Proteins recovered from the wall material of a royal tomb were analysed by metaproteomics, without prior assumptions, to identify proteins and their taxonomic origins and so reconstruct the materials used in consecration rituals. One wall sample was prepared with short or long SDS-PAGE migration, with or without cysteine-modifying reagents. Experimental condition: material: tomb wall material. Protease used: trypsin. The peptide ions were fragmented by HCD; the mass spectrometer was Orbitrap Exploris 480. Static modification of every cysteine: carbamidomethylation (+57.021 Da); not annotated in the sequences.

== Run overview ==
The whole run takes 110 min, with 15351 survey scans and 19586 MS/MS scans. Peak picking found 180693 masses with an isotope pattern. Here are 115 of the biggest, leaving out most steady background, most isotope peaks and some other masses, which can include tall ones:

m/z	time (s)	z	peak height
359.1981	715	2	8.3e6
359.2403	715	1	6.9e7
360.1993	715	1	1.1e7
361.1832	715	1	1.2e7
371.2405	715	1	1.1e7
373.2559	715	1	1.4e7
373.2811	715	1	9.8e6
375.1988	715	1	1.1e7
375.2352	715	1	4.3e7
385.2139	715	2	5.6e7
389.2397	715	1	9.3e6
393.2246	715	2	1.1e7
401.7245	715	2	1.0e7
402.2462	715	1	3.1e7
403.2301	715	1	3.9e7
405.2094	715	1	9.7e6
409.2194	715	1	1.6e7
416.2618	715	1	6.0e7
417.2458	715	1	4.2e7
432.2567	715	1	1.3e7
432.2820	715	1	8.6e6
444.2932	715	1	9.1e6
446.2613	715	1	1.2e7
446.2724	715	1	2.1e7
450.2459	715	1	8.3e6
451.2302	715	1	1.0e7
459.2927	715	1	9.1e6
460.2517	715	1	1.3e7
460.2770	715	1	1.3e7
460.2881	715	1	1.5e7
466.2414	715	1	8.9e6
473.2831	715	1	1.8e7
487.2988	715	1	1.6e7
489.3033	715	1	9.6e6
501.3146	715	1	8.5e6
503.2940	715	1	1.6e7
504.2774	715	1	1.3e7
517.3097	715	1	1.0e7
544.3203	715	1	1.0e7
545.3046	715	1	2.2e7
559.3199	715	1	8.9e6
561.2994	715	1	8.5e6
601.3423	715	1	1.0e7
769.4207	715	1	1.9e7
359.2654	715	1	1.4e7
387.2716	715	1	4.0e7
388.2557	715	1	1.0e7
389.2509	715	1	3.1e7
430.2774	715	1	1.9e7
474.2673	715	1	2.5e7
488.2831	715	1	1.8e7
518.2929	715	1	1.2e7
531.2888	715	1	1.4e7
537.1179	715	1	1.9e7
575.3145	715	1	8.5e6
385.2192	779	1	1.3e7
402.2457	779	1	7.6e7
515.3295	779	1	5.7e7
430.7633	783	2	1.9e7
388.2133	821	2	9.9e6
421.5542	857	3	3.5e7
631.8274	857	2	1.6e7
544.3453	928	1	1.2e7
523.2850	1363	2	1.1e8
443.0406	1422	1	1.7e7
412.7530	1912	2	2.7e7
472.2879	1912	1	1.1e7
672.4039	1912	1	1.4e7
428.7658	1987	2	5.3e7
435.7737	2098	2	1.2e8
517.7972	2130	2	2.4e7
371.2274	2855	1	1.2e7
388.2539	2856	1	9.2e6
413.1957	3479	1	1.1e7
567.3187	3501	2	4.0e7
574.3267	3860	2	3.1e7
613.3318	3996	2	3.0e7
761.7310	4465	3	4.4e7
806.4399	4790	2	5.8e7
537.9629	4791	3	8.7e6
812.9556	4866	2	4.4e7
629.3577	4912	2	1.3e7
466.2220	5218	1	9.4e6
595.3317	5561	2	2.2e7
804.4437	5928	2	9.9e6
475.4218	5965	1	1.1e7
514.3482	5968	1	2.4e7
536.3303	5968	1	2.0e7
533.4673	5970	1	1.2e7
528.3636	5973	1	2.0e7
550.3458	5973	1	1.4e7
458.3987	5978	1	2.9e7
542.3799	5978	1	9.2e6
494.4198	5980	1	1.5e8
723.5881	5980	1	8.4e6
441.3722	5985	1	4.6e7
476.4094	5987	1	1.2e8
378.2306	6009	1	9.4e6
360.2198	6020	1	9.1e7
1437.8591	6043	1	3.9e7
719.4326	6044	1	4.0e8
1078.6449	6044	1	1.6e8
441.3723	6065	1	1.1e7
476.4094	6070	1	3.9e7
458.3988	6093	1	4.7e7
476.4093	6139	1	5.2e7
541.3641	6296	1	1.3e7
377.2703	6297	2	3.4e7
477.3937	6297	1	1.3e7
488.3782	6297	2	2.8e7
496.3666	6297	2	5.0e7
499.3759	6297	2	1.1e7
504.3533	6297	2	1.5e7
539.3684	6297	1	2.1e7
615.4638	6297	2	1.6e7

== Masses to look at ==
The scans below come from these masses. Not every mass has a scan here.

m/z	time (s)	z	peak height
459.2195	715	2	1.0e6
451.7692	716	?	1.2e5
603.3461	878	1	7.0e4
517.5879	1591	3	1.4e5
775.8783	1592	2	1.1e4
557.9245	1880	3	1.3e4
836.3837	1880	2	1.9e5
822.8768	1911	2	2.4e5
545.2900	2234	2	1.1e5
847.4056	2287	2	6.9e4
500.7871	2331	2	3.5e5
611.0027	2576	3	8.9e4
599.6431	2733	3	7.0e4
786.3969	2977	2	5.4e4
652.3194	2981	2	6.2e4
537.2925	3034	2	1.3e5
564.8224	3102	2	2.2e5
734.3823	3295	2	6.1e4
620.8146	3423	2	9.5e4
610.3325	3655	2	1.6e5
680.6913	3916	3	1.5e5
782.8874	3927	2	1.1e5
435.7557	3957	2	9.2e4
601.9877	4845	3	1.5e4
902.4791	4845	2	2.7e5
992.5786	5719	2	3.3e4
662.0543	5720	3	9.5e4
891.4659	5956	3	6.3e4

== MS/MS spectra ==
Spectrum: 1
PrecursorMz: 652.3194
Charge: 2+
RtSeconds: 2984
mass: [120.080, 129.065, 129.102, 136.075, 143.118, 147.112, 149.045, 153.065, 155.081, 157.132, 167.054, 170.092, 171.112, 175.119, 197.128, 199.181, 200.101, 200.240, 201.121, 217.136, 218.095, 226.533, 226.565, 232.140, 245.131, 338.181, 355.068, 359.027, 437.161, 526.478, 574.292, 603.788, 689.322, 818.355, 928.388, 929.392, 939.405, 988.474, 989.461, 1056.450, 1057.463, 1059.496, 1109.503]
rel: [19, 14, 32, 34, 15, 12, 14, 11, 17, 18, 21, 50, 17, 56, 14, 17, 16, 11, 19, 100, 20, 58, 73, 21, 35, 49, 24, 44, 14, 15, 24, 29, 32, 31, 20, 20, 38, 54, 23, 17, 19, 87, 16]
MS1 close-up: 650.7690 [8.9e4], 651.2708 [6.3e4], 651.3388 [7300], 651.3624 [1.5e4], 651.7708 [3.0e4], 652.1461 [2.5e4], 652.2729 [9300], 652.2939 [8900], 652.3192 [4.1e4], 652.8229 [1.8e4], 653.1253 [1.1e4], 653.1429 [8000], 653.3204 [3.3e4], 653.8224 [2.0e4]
Best match: MLAGLEDVNEGR
Confidence: 0.99
Peak assignments:
mz,ion
175.119,y1+
217.136,a2+
232.140,y2+
245.131,b2+
574.292,y5+
689.322,y6+
818.355,y7+
988.474,y9+
1059.496,y10+

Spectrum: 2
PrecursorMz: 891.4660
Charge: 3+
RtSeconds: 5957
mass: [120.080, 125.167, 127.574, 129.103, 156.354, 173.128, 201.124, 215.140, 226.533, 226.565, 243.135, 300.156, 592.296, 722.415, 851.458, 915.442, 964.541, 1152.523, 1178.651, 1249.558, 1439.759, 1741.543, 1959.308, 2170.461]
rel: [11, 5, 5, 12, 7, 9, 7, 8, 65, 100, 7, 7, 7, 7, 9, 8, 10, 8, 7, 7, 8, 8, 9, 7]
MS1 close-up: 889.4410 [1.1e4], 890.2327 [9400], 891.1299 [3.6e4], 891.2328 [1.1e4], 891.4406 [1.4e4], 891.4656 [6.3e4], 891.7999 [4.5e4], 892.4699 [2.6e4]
Best match: LSTDELLDAFKEMTLIELSEFVK selected as M+1
Confidence: 0.60
Other candidates: something else (prob. 0.40)
Peak assignments:
mz,ion
120.080,immonium F
129.103,y1-H2O+
173.128,a2+
201.124,b2+
592.296,y5-NH3+
722.415,y6+
851.458,y7+
964.541,y8+
1178.651,y10+

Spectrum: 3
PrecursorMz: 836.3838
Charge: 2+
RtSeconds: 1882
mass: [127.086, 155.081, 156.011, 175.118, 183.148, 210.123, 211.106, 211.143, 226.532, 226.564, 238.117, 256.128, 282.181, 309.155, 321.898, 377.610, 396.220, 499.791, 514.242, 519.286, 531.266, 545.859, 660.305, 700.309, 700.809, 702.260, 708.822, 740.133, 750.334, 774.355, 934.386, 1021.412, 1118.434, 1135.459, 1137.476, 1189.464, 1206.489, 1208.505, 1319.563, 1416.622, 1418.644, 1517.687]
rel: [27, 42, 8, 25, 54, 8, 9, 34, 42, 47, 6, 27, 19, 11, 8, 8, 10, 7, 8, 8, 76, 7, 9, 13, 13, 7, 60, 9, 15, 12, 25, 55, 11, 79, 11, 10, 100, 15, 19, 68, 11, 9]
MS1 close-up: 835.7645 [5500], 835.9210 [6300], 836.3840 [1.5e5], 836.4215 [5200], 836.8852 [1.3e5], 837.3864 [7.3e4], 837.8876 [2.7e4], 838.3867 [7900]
Best match: GPTPLANSCNEPCVR
Confidence: 0.99
Peak assignments:
mz,ion
127.086,a2+
155.081,b2+
175.118,y1+
183.148,PL-CO internal
211.143,PL internal
238.117,b3-H2O+
256.128,b3+
282.181,PLA internal
396.220,PLAN internal
514.242,y4-NH3+
519.286,b6-H2O+
531.266,y4+
660.305,y5+
700.309,y12-NH3++
700.809,y12-NH3++ M+1
708.822,y12++
750.334,y13-H2O++
774.355,y6+
934.386,y7+
1021.412,y8+
1118.434,y9-NH3+
1135.459,y9+
1189.464,y10-NH3+
1206.489,y10+
1319.563,y11+
1416.622,y12+
1517.687,y13+

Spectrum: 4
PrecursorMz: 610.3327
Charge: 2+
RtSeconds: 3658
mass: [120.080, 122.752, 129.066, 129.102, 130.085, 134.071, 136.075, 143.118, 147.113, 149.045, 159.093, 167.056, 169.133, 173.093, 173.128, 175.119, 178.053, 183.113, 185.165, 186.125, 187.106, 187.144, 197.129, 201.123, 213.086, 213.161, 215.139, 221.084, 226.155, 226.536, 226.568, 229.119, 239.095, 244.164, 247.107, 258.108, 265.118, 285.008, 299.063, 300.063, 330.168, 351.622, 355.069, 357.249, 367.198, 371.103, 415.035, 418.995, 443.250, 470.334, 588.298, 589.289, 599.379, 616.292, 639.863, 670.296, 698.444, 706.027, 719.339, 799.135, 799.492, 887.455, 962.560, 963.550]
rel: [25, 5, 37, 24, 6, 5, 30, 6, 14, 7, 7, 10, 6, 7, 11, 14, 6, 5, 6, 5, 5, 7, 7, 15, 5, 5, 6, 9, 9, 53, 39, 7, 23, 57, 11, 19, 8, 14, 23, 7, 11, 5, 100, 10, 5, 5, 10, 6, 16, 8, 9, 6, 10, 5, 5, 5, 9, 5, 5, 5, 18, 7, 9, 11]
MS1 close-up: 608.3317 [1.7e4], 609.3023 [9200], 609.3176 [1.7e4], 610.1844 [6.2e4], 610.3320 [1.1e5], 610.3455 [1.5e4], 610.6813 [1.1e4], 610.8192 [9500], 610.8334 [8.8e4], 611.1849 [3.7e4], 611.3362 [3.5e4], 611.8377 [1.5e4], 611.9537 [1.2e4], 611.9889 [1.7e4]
Best match: GAEYTVELLPK
Confidence: 0.99
Peak assignments:
mz,ion
129.066,b2+
129.102,y1-H2O+
130.085,y1-NH3+
136.075,immonium Y
147.113,y1+
226.155,y2-H2O+
244.164,y2+
258.108,b3+
330.168,TVE internal
357.249,y3+
443.250,TVEL internal
470.334,y4+
599.379,y5+
698.444,y6+
799.492,y7+
962.560,y8+

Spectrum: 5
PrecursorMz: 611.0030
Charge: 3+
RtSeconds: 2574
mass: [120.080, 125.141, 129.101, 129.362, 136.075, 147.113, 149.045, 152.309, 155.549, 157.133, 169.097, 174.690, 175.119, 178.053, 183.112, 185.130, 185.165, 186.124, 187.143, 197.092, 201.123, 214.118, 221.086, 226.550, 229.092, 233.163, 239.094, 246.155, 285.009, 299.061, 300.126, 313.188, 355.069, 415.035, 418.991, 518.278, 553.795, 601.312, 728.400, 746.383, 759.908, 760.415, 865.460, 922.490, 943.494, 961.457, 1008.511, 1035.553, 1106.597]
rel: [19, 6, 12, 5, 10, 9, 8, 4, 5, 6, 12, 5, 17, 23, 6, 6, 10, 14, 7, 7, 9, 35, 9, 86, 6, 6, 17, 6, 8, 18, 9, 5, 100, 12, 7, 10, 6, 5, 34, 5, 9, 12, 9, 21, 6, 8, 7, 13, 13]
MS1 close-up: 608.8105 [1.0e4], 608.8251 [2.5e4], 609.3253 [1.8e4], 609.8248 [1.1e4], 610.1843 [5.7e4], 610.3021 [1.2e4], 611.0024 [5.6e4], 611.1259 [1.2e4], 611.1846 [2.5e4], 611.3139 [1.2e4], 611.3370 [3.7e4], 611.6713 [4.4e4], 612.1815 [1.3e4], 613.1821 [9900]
Best match: VNVNGGAIAIGHPIGASGAR
Confidence: 0.95
Peak assignments:
mz,ion
175.119,y1+
186.124,a2+
197.092,b2-NH3+
214.118,b2+
229.092,NGG internal
246.155,y2+
313.188,b3+
518.278,y6+
728.400,y8+
759.908,y17++
760.415,y17++ M+1
865.460,y9+
922.490,y10+
1035.553,y11+
1106.597,y12+

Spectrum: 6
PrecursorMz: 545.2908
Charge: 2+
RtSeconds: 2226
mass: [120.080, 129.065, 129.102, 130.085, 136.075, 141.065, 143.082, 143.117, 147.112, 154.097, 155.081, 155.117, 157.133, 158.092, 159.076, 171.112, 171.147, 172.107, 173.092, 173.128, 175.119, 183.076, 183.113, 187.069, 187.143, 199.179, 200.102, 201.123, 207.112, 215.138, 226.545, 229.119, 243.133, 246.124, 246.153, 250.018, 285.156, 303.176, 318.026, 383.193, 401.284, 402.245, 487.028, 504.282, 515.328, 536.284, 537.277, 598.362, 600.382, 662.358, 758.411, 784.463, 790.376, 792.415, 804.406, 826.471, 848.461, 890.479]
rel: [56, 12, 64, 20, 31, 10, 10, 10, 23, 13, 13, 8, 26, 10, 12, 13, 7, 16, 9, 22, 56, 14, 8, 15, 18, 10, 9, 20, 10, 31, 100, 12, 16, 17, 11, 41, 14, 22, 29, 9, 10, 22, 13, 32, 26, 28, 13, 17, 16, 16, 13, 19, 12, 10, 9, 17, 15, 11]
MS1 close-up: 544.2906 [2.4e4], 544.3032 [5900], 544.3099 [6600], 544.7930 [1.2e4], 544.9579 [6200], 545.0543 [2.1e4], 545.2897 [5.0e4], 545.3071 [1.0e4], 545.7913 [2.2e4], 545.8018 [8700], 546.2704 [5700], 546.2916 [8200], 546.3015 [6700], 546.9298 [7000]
Best match: QADLM(+15.99)IVAGR
Confidence: 0.99
Peak assignments:
mz,ion
158.092,y1-NH3+
172.107,a2+
175.119,y1+
183.076,b2-NH3+
200.102,b2+
303.176,y3+
402.245,y4+
515.328,y5+
536.284,p-H2O++
598.362,y6-CH4SO+
662.358,y6+
758.411,y7-NH3+
826.471,y8-CH4SO+
890.479,y8+

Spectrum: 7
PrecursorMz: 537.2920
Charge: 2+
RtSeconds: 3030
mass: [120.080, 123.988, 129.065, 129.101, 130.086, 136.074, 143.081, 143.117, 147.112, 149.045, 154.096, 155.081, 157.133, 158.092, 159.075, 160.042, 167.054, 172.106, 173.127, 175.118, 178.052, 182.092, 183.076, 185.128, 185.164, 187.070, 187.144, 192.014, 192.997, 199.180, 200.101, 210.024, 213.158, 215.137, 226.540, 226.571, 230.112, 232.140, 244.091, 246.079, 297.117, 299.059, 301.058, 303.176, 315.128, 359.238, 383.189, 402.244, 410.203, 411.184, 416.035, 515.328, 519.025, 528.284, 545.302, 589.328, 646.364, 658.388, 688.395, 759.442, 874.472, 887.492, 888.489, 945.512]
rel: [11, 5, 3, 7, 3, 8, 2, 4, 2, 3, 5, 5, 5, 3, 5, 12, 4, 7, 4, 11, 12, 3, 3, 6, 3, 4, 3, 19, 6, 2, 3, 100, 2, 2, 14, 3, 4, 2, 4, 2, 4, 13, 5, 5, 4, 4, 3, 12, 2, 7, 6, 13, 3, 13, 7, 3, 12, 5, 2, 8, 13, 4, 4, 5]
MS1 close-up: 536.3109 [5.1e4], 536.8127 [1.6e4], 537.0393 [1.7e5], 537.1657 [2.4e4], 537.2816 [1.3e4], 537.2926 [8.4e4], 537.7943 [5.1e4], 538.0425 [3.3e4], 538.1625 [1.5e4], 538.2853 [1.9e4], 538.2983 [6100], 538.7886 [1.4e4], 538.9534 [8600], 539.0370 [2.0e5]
Compared with scan 6, the neutral mass is about 16.00 Da lighter. Recurring here: that scan's b2+, y1+, y3+, y4+ and y5+. Shifted by that mass: that scan's y6+ to 646.364, y8+ to 874.472.
Best match: QADLMIVAGR
Confidence: 0.99
Peak assignments:
mz,ion
158.092,y1-NH3+
172.106,a2+
175.118,y1+
182.092,b2-H2O+
183.076,b2-NH3+
200.101,b2+
232.140,y2+
297.117,b3-H2O+
303.176,y3+
315.128,b3+
402.244,y4+
410.203,b4-H2O+
411.184,b4-NH3+
515.328,y5+
528.284,p-H2O++
646.364,y6+
759.442,y7+
874.472,y8+
945.512,y9+

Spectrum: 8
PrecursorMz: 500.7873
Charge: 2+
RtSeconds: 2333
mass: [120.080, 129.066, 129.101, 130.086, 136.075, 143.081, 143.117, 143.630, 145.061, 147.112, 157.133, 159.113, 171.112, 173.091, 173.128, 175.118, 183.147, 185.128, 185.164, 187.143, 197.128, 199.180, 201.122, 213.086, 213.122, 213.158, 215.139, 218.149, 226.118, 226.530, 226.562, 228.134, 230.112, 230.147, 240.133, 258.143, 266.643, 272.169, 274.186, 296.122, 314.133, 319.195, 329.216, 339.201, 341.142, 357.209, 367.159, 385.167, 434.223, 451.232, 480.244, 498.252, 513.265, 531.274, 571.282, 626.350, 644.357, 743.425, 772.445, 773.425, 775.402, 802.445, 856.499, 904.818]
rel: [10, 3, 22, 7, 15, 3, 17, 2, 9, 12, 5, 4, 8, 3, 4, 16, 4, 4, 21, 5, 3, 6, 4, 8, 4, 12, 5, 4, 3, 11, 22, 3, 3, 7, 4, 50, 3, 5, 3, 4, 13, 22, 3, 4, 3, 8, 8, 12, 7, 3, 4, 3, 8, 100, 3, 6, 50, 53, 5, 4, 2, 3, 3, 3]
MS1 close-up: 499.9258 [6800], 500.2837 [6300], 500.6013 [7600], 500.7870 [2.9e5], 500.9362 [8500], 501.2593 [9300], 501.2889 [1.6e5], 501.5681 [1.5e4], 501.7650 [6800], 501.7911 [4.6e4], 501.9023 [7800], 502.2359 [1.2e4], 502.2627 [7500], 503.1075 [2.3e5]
Best match: SGLVIPDTAK
Confidence: 0.70
Other candidates: SGIVIPDTAK (prob. 0.25)
The sequence fits with Ile and with Leu.
Peak assignments, taking the likeliest candidate:
mz,ion
129.101,y1-H2O+
130.086,y1-NH3+
143.117,GL-CO internal
145.061,b2+
147.112,y1+
171.112,GL internal
173.091,TA internal
185.164,LV-CO internal
201.122,y2-NH3+
213.086,PD internal
213.158,LV internal
218.149,y2+
230.147,a3+
240.133,b3-H2O+
258.143,b3+
296.122,PDT-H2O internal
314.133,PDT internal
319.195,y3+
329.216,a4+
339.201,b4-H2O+
357.209,b4+
385.167,PDTA internal
434.223,y4+
513.265,y5-H2O+
531.274,y5+
626.350,y6-H2O+
644.357,y6+
743.425,y7+

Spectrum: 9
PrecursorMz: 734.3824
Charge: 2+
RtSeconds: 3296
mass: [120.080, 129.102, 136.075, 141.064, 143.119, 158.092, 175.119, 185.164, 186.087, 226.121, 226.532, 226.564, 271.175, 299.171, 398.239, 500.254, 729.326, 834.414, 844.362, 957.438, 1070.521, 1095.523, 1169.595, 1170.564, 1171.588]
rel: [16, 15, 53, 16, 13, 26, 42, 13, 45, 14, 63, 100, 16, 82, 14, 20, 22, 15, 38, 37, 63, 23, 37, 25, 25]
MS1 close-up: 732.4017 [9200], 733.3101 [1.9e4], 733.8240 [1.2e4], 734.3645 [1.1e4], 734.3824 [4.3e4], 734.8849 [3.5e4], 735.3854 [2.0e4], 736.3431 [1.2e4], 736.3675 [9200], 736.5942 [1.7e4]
Best match: NALVLLDNDNNPR
Confidence: 0.99
Peak assignments:
mz,ion
158.092,a2+
175.119,y1+
186.087,b2+
271.175,a3+
299.171,b3+
398.239,b4+
500.254,y4+
729.326,y6+
957.438,y8+
1070.521,y9+
1169.595,y10+

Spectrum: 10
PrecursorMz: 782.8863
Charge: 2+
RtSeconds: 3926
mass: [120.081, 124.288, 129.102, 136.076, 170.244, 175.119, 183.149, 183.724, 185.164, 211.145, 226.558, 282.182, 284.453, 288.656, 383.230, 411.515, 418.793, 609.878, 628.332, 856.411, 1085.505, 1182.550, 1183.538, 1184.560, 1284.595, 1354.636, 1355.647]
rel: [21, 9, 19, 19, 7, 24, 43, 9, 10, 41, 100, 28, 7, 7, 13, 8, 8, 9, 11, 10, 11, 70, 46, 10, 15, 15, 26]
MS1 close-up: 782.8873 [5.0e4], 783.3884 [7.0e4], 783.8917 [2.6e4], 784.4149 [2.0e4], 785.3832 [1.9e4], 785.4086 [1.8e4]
Best match: PLATPETYSAMLDR
Confidence: 0.90
Peak assignments:
mz,ion
136.076,immonium Y
175.119,y1+
183.149,a2+
211.145,b2+
282.182,b3+
383.230,b4+
1085.505,y9+
1182.550,y10+
1354.636,y12+

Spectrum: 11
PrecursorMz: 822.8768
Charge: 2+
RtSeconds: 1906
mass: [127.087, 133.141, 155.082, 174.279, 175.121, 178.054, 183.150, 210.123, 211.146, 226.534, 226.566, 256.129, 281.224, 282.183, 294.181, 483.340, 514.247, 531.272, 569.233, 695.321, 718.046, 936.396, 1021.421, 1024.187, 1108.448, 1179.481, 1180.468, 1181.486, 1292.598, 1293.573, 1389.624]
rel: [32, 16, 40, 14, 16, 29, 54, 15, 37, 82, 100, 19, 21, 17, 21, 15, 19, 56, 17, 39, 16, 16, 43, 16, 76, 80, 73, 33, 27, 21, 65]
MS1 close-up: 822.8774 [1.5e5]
Best match: GPTPLASSCNEPCVR
Confidence: 0.99
Peak assignments:
mz,ion
127.087,a2+
155.082,b2+
175.121,y1+
183.150,PL-CO internal
211.146,PL internal
256.129,b3+
282.183,PLA internal
514.247,y4-NH3+
531.272,y4+
695.321,y12++
1021.421,y8+
1108.448,y9+
1179.481,y10+
1292.598,y11+
1389.624,y12+

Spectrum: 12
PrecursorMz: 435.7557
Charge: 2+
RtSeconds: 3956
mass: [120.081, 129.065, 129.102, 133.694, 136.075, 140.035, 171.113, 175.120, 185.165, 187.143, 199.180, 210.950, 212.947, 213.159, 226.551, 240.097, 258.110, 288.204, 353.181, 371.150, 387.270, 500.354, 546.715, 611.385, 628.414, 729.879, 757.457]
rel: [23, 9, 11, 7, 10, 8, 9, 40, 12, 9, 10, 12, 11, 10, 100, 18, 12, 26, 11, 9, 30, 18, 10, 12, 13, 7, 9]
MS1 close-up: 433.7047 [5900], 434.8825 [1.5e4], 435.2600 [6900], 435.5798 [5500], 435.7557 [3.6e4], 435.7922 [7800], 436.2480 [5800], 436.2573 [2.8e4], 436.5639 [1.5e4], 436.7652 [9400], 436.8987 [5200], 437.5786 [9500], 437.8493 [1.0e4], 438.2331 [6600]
Best match: (+42.01)-AEQLVLR
Confidence: 0.98
Peak assignments:
mz,ion
175.120,y1+
288.204,y2+
371.150,b3+
387.270,y3+
500.354,y4+
611.385,y5-NH3+
628.414,y5+
757.457,y6+

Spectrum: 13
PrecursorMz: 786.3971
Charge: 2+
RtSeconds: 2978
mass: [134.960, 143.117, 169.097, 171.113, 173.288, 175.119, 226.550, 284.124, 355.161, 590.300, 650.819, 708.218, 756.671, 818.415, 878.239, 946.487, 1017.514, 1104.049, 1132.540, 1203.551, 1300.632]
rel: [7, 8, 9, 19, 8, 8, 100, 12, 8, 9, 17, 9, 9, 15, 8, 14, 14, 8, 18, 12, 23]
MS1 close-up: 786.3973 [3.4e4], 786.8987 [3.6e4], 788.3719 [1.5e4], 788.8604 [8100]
Best match: VATPADAQEVCAALR
Confidence: 0.99
Peak assignments:
mz,ion
143.117,a2+
169.097,PA internal
171.113,b2+
175.119,y1+
284.124,PAD internal
355.161,PADA internal
650.819,y12++
818.415,y7+
1017.514,y9+
1132.540,y10+
1300.632,y12+

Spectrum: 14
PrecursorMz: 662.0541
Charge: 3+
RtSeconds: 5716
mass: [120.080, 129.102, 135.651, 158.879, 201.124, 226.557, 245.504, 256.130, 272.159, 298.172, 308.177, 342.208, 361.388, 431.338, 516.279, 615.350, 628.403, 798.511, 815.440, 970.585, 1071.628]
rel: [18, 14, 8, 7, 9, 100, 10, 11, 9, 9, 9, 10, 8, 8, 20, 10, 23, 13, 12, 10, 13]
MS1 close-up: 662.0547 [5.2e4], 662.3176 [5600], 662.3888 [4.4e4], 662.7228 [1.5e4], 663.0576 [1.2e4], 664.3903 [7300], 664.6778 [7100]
Best match: PASLFVQAVTATGLPVTIAK
Confidence: 0.90
Peak assignments:
mz,ion
120.080,immonium F
129.102,y1-H2O+
201.124,y2-NH3+
256.130,b3+
272.159,ASL internal
516.279,b5+
615.350,b6+
628.403,y6+
798.511,y8+
970.585,y10+
1071.628,y11+

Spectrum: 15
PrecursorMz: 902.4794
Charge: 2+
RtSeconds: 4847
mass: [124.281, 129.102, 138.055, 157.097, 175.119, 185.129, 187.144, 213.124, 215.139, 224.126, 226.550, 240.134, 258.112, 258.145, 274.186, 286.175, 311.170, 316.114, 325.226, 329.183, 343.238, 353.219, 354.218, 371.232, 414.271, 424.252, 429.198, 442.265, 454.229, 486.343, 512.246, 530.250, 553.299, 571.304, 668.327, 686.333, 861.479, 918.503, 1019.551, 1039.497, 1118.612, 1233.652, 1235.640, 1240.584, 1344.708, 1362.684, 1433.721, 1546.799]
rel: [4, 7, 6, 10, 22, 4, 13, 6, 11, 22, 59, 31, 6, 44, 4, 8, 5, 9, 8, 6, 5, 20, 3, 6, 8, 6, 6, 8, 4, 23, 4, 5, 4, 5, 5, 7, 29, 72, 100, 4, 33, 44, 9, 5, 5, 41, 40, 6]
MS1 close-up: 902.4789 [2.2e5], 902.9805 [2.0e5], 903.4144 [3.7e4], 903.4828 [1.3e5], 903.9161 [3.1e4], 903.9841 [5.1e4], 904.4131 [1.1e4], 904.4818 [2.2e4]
Best match: GVTLAEDVTGPYDVIVR
Confidence: 0.99
Peak assignments:
mz,ion
129.102,a2+
157.097,b2+
175.119,y1+
185.129,LA internal
187.144,TL-CO internal
215.139,TL internal
240.134,b3-H2O+
258.145,b3+
274.186,y2+
286.175,TLA internal
316.114,AED internal
353.219,b4-H2O+
371.232,b4+
414.271,a5+
424.252,b5-H2O+
429.198,LAED internal
442.265,b5+
486.343,y4+
553.299,b6-H2O+
571.304,b6+
668.327,b7-H2O+
686.333,b7+
861.479,y7+
918.503,y8+
1019.551,y9+
1118.612,y10+
1233.652,y11+
1362.684,y12+
1433.721,y13+
1546.799,y14+

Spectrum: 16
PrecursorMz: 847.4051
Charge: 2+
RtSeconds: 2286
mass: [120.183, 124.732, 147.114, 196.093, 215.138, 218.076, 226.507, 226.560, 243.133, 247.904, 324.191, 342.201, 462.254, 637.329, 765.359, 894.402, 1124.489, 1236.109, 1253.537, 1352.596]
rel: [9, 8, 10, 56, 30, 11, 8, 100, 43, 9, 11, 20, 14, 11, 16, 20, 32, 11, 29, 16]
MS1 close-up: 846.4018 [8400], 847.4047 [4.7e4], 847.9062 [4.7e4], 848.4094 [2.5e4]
Best match: ELVVETEESSESVEK
Confidence: 0.99
Peak assignments:
mz,ion
147.114,y1+
215.138,a2+
243.133,b2+
324.191,b3-H2O+
342.201,b3+
462.254,y4+
765.359,y7+
894.402,y8+
1124.489,y10+
1253.537,y11+
1352.596,y12+

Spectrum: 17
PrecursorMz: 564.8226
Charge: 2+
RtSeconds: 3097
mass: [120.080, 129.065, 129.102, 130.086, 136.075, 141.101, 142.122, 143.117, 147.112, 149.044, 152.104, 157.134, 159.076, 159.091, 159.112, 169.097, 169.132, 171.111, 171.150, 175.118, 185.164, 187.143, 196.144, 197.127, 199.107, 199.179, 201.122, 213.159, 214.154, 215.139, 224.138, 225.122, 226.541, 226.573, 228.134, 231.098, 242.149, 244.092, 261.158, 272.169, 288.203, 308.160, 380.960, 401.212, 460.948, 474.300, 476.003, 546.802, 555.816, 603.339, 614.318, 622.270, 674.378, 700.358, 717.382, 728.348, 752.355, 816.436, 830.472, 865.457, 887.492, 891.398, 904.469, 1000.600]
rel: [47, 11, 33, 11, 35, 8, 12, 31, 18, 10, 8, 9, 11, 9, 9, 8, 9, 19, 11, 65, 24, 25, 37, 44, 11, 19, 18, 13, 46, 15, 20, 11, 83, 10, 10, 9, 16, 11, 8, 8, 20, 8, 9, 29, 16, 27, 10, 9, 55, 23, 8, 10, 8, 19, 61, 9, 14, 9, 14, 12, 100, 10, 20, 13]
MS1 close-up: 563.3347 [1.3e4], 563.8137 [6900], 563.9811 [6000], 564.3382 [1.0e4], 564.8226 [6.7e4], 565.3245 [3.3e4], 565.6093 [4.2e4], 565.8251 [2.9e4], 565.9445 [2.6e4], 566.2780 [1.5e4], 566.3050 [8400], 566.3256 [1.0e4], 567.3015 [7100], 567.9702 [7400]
Best match: QLGLNESVLR
Confidence: 0.99
Peak assignments:
mz,ion
175.118,y1+
214.154,a2+
224.138,b2-H2O+
225.122,b2-NH3+
242.149,b2+
288.203,y2+
474.300,y4+
555.816,p-H2O++
603.339,y5+
700.358,y6-NH3+
717.382,y6+
830.472,y7+
887.492,y8+

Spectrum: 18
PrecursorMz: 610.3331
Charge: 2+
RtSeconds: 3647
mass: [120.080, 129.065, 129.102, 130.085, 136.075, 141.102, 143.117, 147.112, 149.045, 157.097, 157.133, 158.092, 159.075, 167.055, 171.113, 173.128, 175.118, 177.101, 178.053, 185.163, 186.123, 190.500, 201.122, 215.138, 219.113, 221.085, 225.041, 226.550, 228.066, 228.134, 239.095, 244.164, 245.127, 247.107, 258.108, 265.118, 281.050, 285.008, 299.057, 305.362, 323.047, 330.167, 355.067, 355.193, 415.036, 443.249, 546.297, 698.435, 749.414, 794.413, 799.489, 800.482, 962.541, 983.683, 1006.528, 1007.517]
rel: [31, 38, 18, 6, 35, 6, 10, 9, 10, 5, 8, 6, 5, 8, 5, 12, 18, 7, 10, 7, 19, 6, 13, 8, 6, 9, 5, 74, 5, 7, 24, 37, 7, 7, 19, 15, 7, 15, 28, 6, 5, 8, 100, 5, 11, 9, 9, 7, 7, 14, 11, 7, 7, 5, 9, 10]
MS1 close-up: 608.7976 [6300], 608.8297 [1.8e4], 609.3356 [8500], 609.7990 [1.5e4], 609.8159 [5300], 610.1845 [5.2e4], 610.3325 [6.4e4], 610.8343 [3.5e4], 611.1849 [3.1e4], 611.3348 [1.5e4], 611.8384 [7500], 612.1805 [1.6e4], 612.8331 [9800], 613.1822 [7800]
Same precursor as scan 4 and at about the same time. Recurring here: that scan's b2+, b3+, y1+, y2+, y6+, y7+ and y8+.
Best match: GAEYTVELLPK
Confidence: 0.99
Peak assignments:
mz,ion
129.065,b2+
129.102,y1-H2O+
130.085,y1-NH3+
136.075,immonium Y
147.112,y1+
244.164,y2+
258.108,b3+
443.249,TVEL internal
546.297,y9++
698.435,y6+
799.489,y7+
962.541,y8+

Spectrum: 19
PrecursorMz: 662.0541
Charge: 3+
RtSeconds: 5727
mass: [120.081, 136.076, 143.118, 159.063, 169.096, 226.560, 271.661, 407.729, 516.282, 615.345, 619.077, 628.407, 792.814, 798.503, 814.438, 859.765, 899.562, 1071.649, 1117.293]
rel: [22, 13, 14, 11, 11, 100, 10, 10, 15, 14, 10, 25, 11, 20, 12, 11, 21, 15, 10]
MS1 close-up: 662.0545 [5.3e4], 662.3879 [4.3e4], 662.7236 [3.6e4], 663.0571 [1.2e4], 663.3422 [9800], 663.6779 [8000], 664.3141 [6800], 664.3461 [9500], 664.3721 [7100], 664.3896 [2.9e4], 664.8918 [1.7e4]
The same precursor as scan 14 and at about the same time. The peaks in common include scan 14's b5+, b6+, y6+, y8+ and y11+.
Best match: PASLFVQAVTATGLPVTIAK
Confidence: 0.90
Peak assignments:
mz,ion
120.081,immonium F
169.096,b2+
516.282,b5+
615.345,b6+
628.407,y6+
798.503,y8+
814.438,b8+
899.562,y9+
1071.649,y11+

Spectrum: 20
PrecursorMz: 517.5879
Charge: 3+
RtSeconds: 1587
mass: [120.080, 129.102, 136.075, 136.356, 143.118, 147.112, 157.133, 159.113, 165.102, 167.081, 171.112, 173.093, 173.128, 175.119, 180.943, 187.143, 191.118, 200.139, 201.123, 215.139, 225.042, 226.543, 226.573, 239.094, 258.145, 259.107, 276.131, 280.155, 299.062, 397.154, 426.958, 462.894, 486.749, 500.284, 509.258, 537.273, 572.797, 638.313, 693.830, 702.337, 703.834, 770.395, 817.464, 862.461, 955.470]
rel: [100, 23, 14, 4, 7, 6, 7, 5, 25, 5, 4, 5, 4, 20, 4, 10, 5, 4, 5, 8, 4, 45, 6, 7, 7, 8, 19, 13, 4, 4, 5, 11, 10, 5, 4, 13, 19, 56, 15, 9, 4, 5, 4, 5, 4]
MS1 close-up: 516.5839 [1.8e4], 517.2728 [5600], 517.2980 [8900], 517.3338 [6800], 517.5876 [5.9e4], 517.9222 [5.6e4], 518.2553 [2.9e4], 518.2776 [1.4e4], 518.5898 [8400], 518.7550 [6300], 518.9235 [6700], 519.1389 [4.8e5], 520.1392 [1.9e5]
Best match: FQMATGQLDNNRR
Confidence: 0.99
Peak assignments:
mz,ion
120.080,immonium F
173.093,AT internal
175.119,y1+
259.107,b2-NH3+
276.131,b2+
280.155,y4++
486.749,y8++
537.273,y9++
572.797,y10++
638.313,y11++
693.830,y12-NH3++
702.337,y12++
770.395,y6-NH3+
955.470,y8-NH3+

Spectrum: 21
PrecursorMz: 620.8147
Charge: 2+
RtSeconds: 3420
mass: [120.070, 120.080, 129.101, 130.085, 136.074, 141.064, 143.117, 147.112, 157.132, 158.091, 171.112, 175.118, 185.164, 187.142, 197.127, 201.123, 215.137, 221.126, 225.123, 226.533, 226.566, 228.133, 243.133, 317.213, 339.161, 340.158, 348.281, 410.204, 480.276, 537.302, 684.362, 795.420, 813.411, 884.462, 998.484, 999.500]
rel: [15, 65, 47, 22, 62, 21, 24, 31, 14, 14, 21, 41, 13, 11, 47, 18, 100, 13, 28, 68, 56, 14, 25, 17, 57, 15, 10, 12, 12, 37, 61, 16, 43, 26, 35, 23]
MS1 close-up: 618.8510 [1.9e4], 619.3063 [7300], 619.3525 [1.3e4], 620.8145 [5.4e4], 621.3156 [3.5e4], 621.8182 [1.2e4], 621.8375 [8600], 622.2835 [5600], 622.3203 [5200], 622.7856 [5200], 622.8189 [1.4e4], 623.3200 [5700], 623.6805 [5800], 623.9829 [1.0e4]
Best match: ELNAEFGYGIK
Confidence: 0.99
Peak assignments:
mz,ion
120.080,immonium F
129.101,y1-H2O+
130.085,y1-NH3+
136.074,immonium Y
143.117,GI-CO internal
147.112,y1+
171.112,GI internal
215.137,a2+
225.123,b2-H2O+
228.133,LN internal
243.133,b2+
317.213,y3+
339.161,b3-H2O+
410.204,b4-H2O+
480.276,y4+
537.302,y5+
684.362,y6+
813.411,y7+
884.462,y8+
998.484,y9+

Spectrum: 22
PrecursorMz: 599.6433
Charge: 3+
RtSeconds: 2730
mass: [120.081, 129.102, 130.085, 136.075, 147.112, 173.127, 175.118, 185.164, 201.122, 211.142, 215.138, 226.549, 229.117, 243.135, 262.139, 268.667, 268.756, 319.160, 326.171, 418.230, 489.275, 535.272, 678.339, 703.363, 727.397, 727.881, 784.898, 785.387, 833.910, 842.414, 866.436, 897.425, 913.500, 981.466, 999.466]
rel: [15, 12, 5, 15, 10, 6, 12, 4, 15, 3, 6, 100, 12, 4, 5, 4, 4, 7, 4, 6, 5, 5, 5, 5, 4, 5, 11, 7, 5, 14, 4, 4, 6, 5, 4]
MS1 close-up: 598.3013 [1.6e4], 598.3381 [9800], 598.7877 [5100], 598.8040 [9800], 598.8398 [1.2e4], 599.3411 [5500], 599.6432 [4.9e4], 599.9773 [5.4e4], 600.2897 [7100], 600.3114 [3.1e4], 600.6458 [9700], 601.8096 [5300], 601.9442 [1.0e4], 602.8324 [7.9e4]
Best match: IDDNGNRVPLDVAVGDK
Confidence: 0.99
Peak assignments:
mz,ion
129.102,y1-H2O+
130.085,y1-NH3+
147.112,y1+
201.122,a2+
229.117,b2+
262.139,y2+
319.160,y3+
326.171,PLD internal
418.230,y4+
489.275,y5+
703.363,y7+
727.397,y14++
784.898,y15++
833.910,y16-NH3++
842.414,y16++
913.500,y9+
981.466,b9+

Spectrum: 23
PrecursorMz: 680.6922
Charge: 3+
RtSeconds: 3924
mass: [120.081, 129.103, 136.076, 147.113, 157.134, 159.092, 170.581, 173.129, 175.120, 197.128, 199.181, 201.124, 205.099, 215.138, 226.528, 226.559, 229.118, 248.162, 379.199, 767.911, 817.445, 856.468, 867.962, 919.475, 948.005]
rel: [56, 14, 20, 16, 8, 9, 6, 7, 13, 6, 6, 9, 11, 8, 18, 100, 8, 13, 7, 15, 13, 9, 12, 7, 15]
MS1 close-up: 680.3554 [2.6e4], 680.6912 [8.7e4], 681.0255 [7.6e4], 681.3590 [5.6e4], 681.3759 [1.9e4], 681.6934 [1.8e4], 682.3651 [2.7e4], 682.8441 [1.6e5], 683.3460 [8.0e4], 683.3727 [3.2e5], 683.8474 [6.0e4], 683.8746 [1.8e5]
Best match: FGTTVNGIRPGFIETAMTK
Confidence: 0.90
Peak assignments:
mz,ion
120.081,immonium F
129.103,y1-H2O+
147.113,y1+
205.099,b2+
248.162,y2+
379.199,y3+
767.911,y14++
817.445,y15++
867.962,y16++

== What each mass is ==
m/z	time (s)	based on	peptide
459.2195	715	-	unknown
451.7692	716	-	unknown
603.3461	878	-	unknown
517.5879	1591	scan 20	FQMATGQLDNNRR
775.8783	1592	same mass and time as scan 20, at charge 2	FQMATGQLDNNRR
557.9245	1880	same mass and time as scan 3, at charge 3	GPTPLANSCNEPCVR
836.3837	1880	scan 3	GPTPLANSCNEPCVR
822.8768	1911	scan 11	GPTPLASSCNEPCVR
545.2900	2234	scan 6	QADLM(+15.99)IVAGR
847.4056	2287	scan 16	ELVVETEESSESVEK
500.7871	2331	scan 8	SGLVIPDTAK (I or L uncertain)
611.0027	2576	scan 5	VNVNGGAIAIGHPIGASGAR
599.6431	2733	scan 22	IDDNGNRVPLDVAVGDK
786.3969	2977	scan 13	VATPADAQEVCAALR
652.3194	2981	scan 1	MLAGLEDVNEGR
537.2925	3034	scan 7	QADLMIVAGR
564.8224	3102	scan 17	QLGLNESVLR
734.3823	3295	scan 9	NALVLLDNDNNPR
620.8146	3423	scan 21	ELNAEFGYGIK
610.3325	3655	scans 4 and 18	GAEYTVELLPK
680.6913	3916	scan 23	FGTTVNGIRPGFIETAMTK
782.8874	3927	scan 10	PLATPETYSAMLDR
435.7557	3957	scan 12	(+42.01)-AEQLVLR
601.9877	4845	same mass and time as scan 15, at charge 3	GVTLAEDVTGPYDVIVR
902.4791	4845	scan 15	GVTLAEDVTGPYDVIVR
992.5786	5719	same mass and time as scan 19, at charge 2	PASLFVQAVTATGLPVTIAK
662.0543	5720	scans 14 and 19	PASLFVQAVTATGLPVTIAK
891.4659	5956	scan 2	LSTDELLDAFKEMTLIELSEFVK selected as M+1 (uncertain)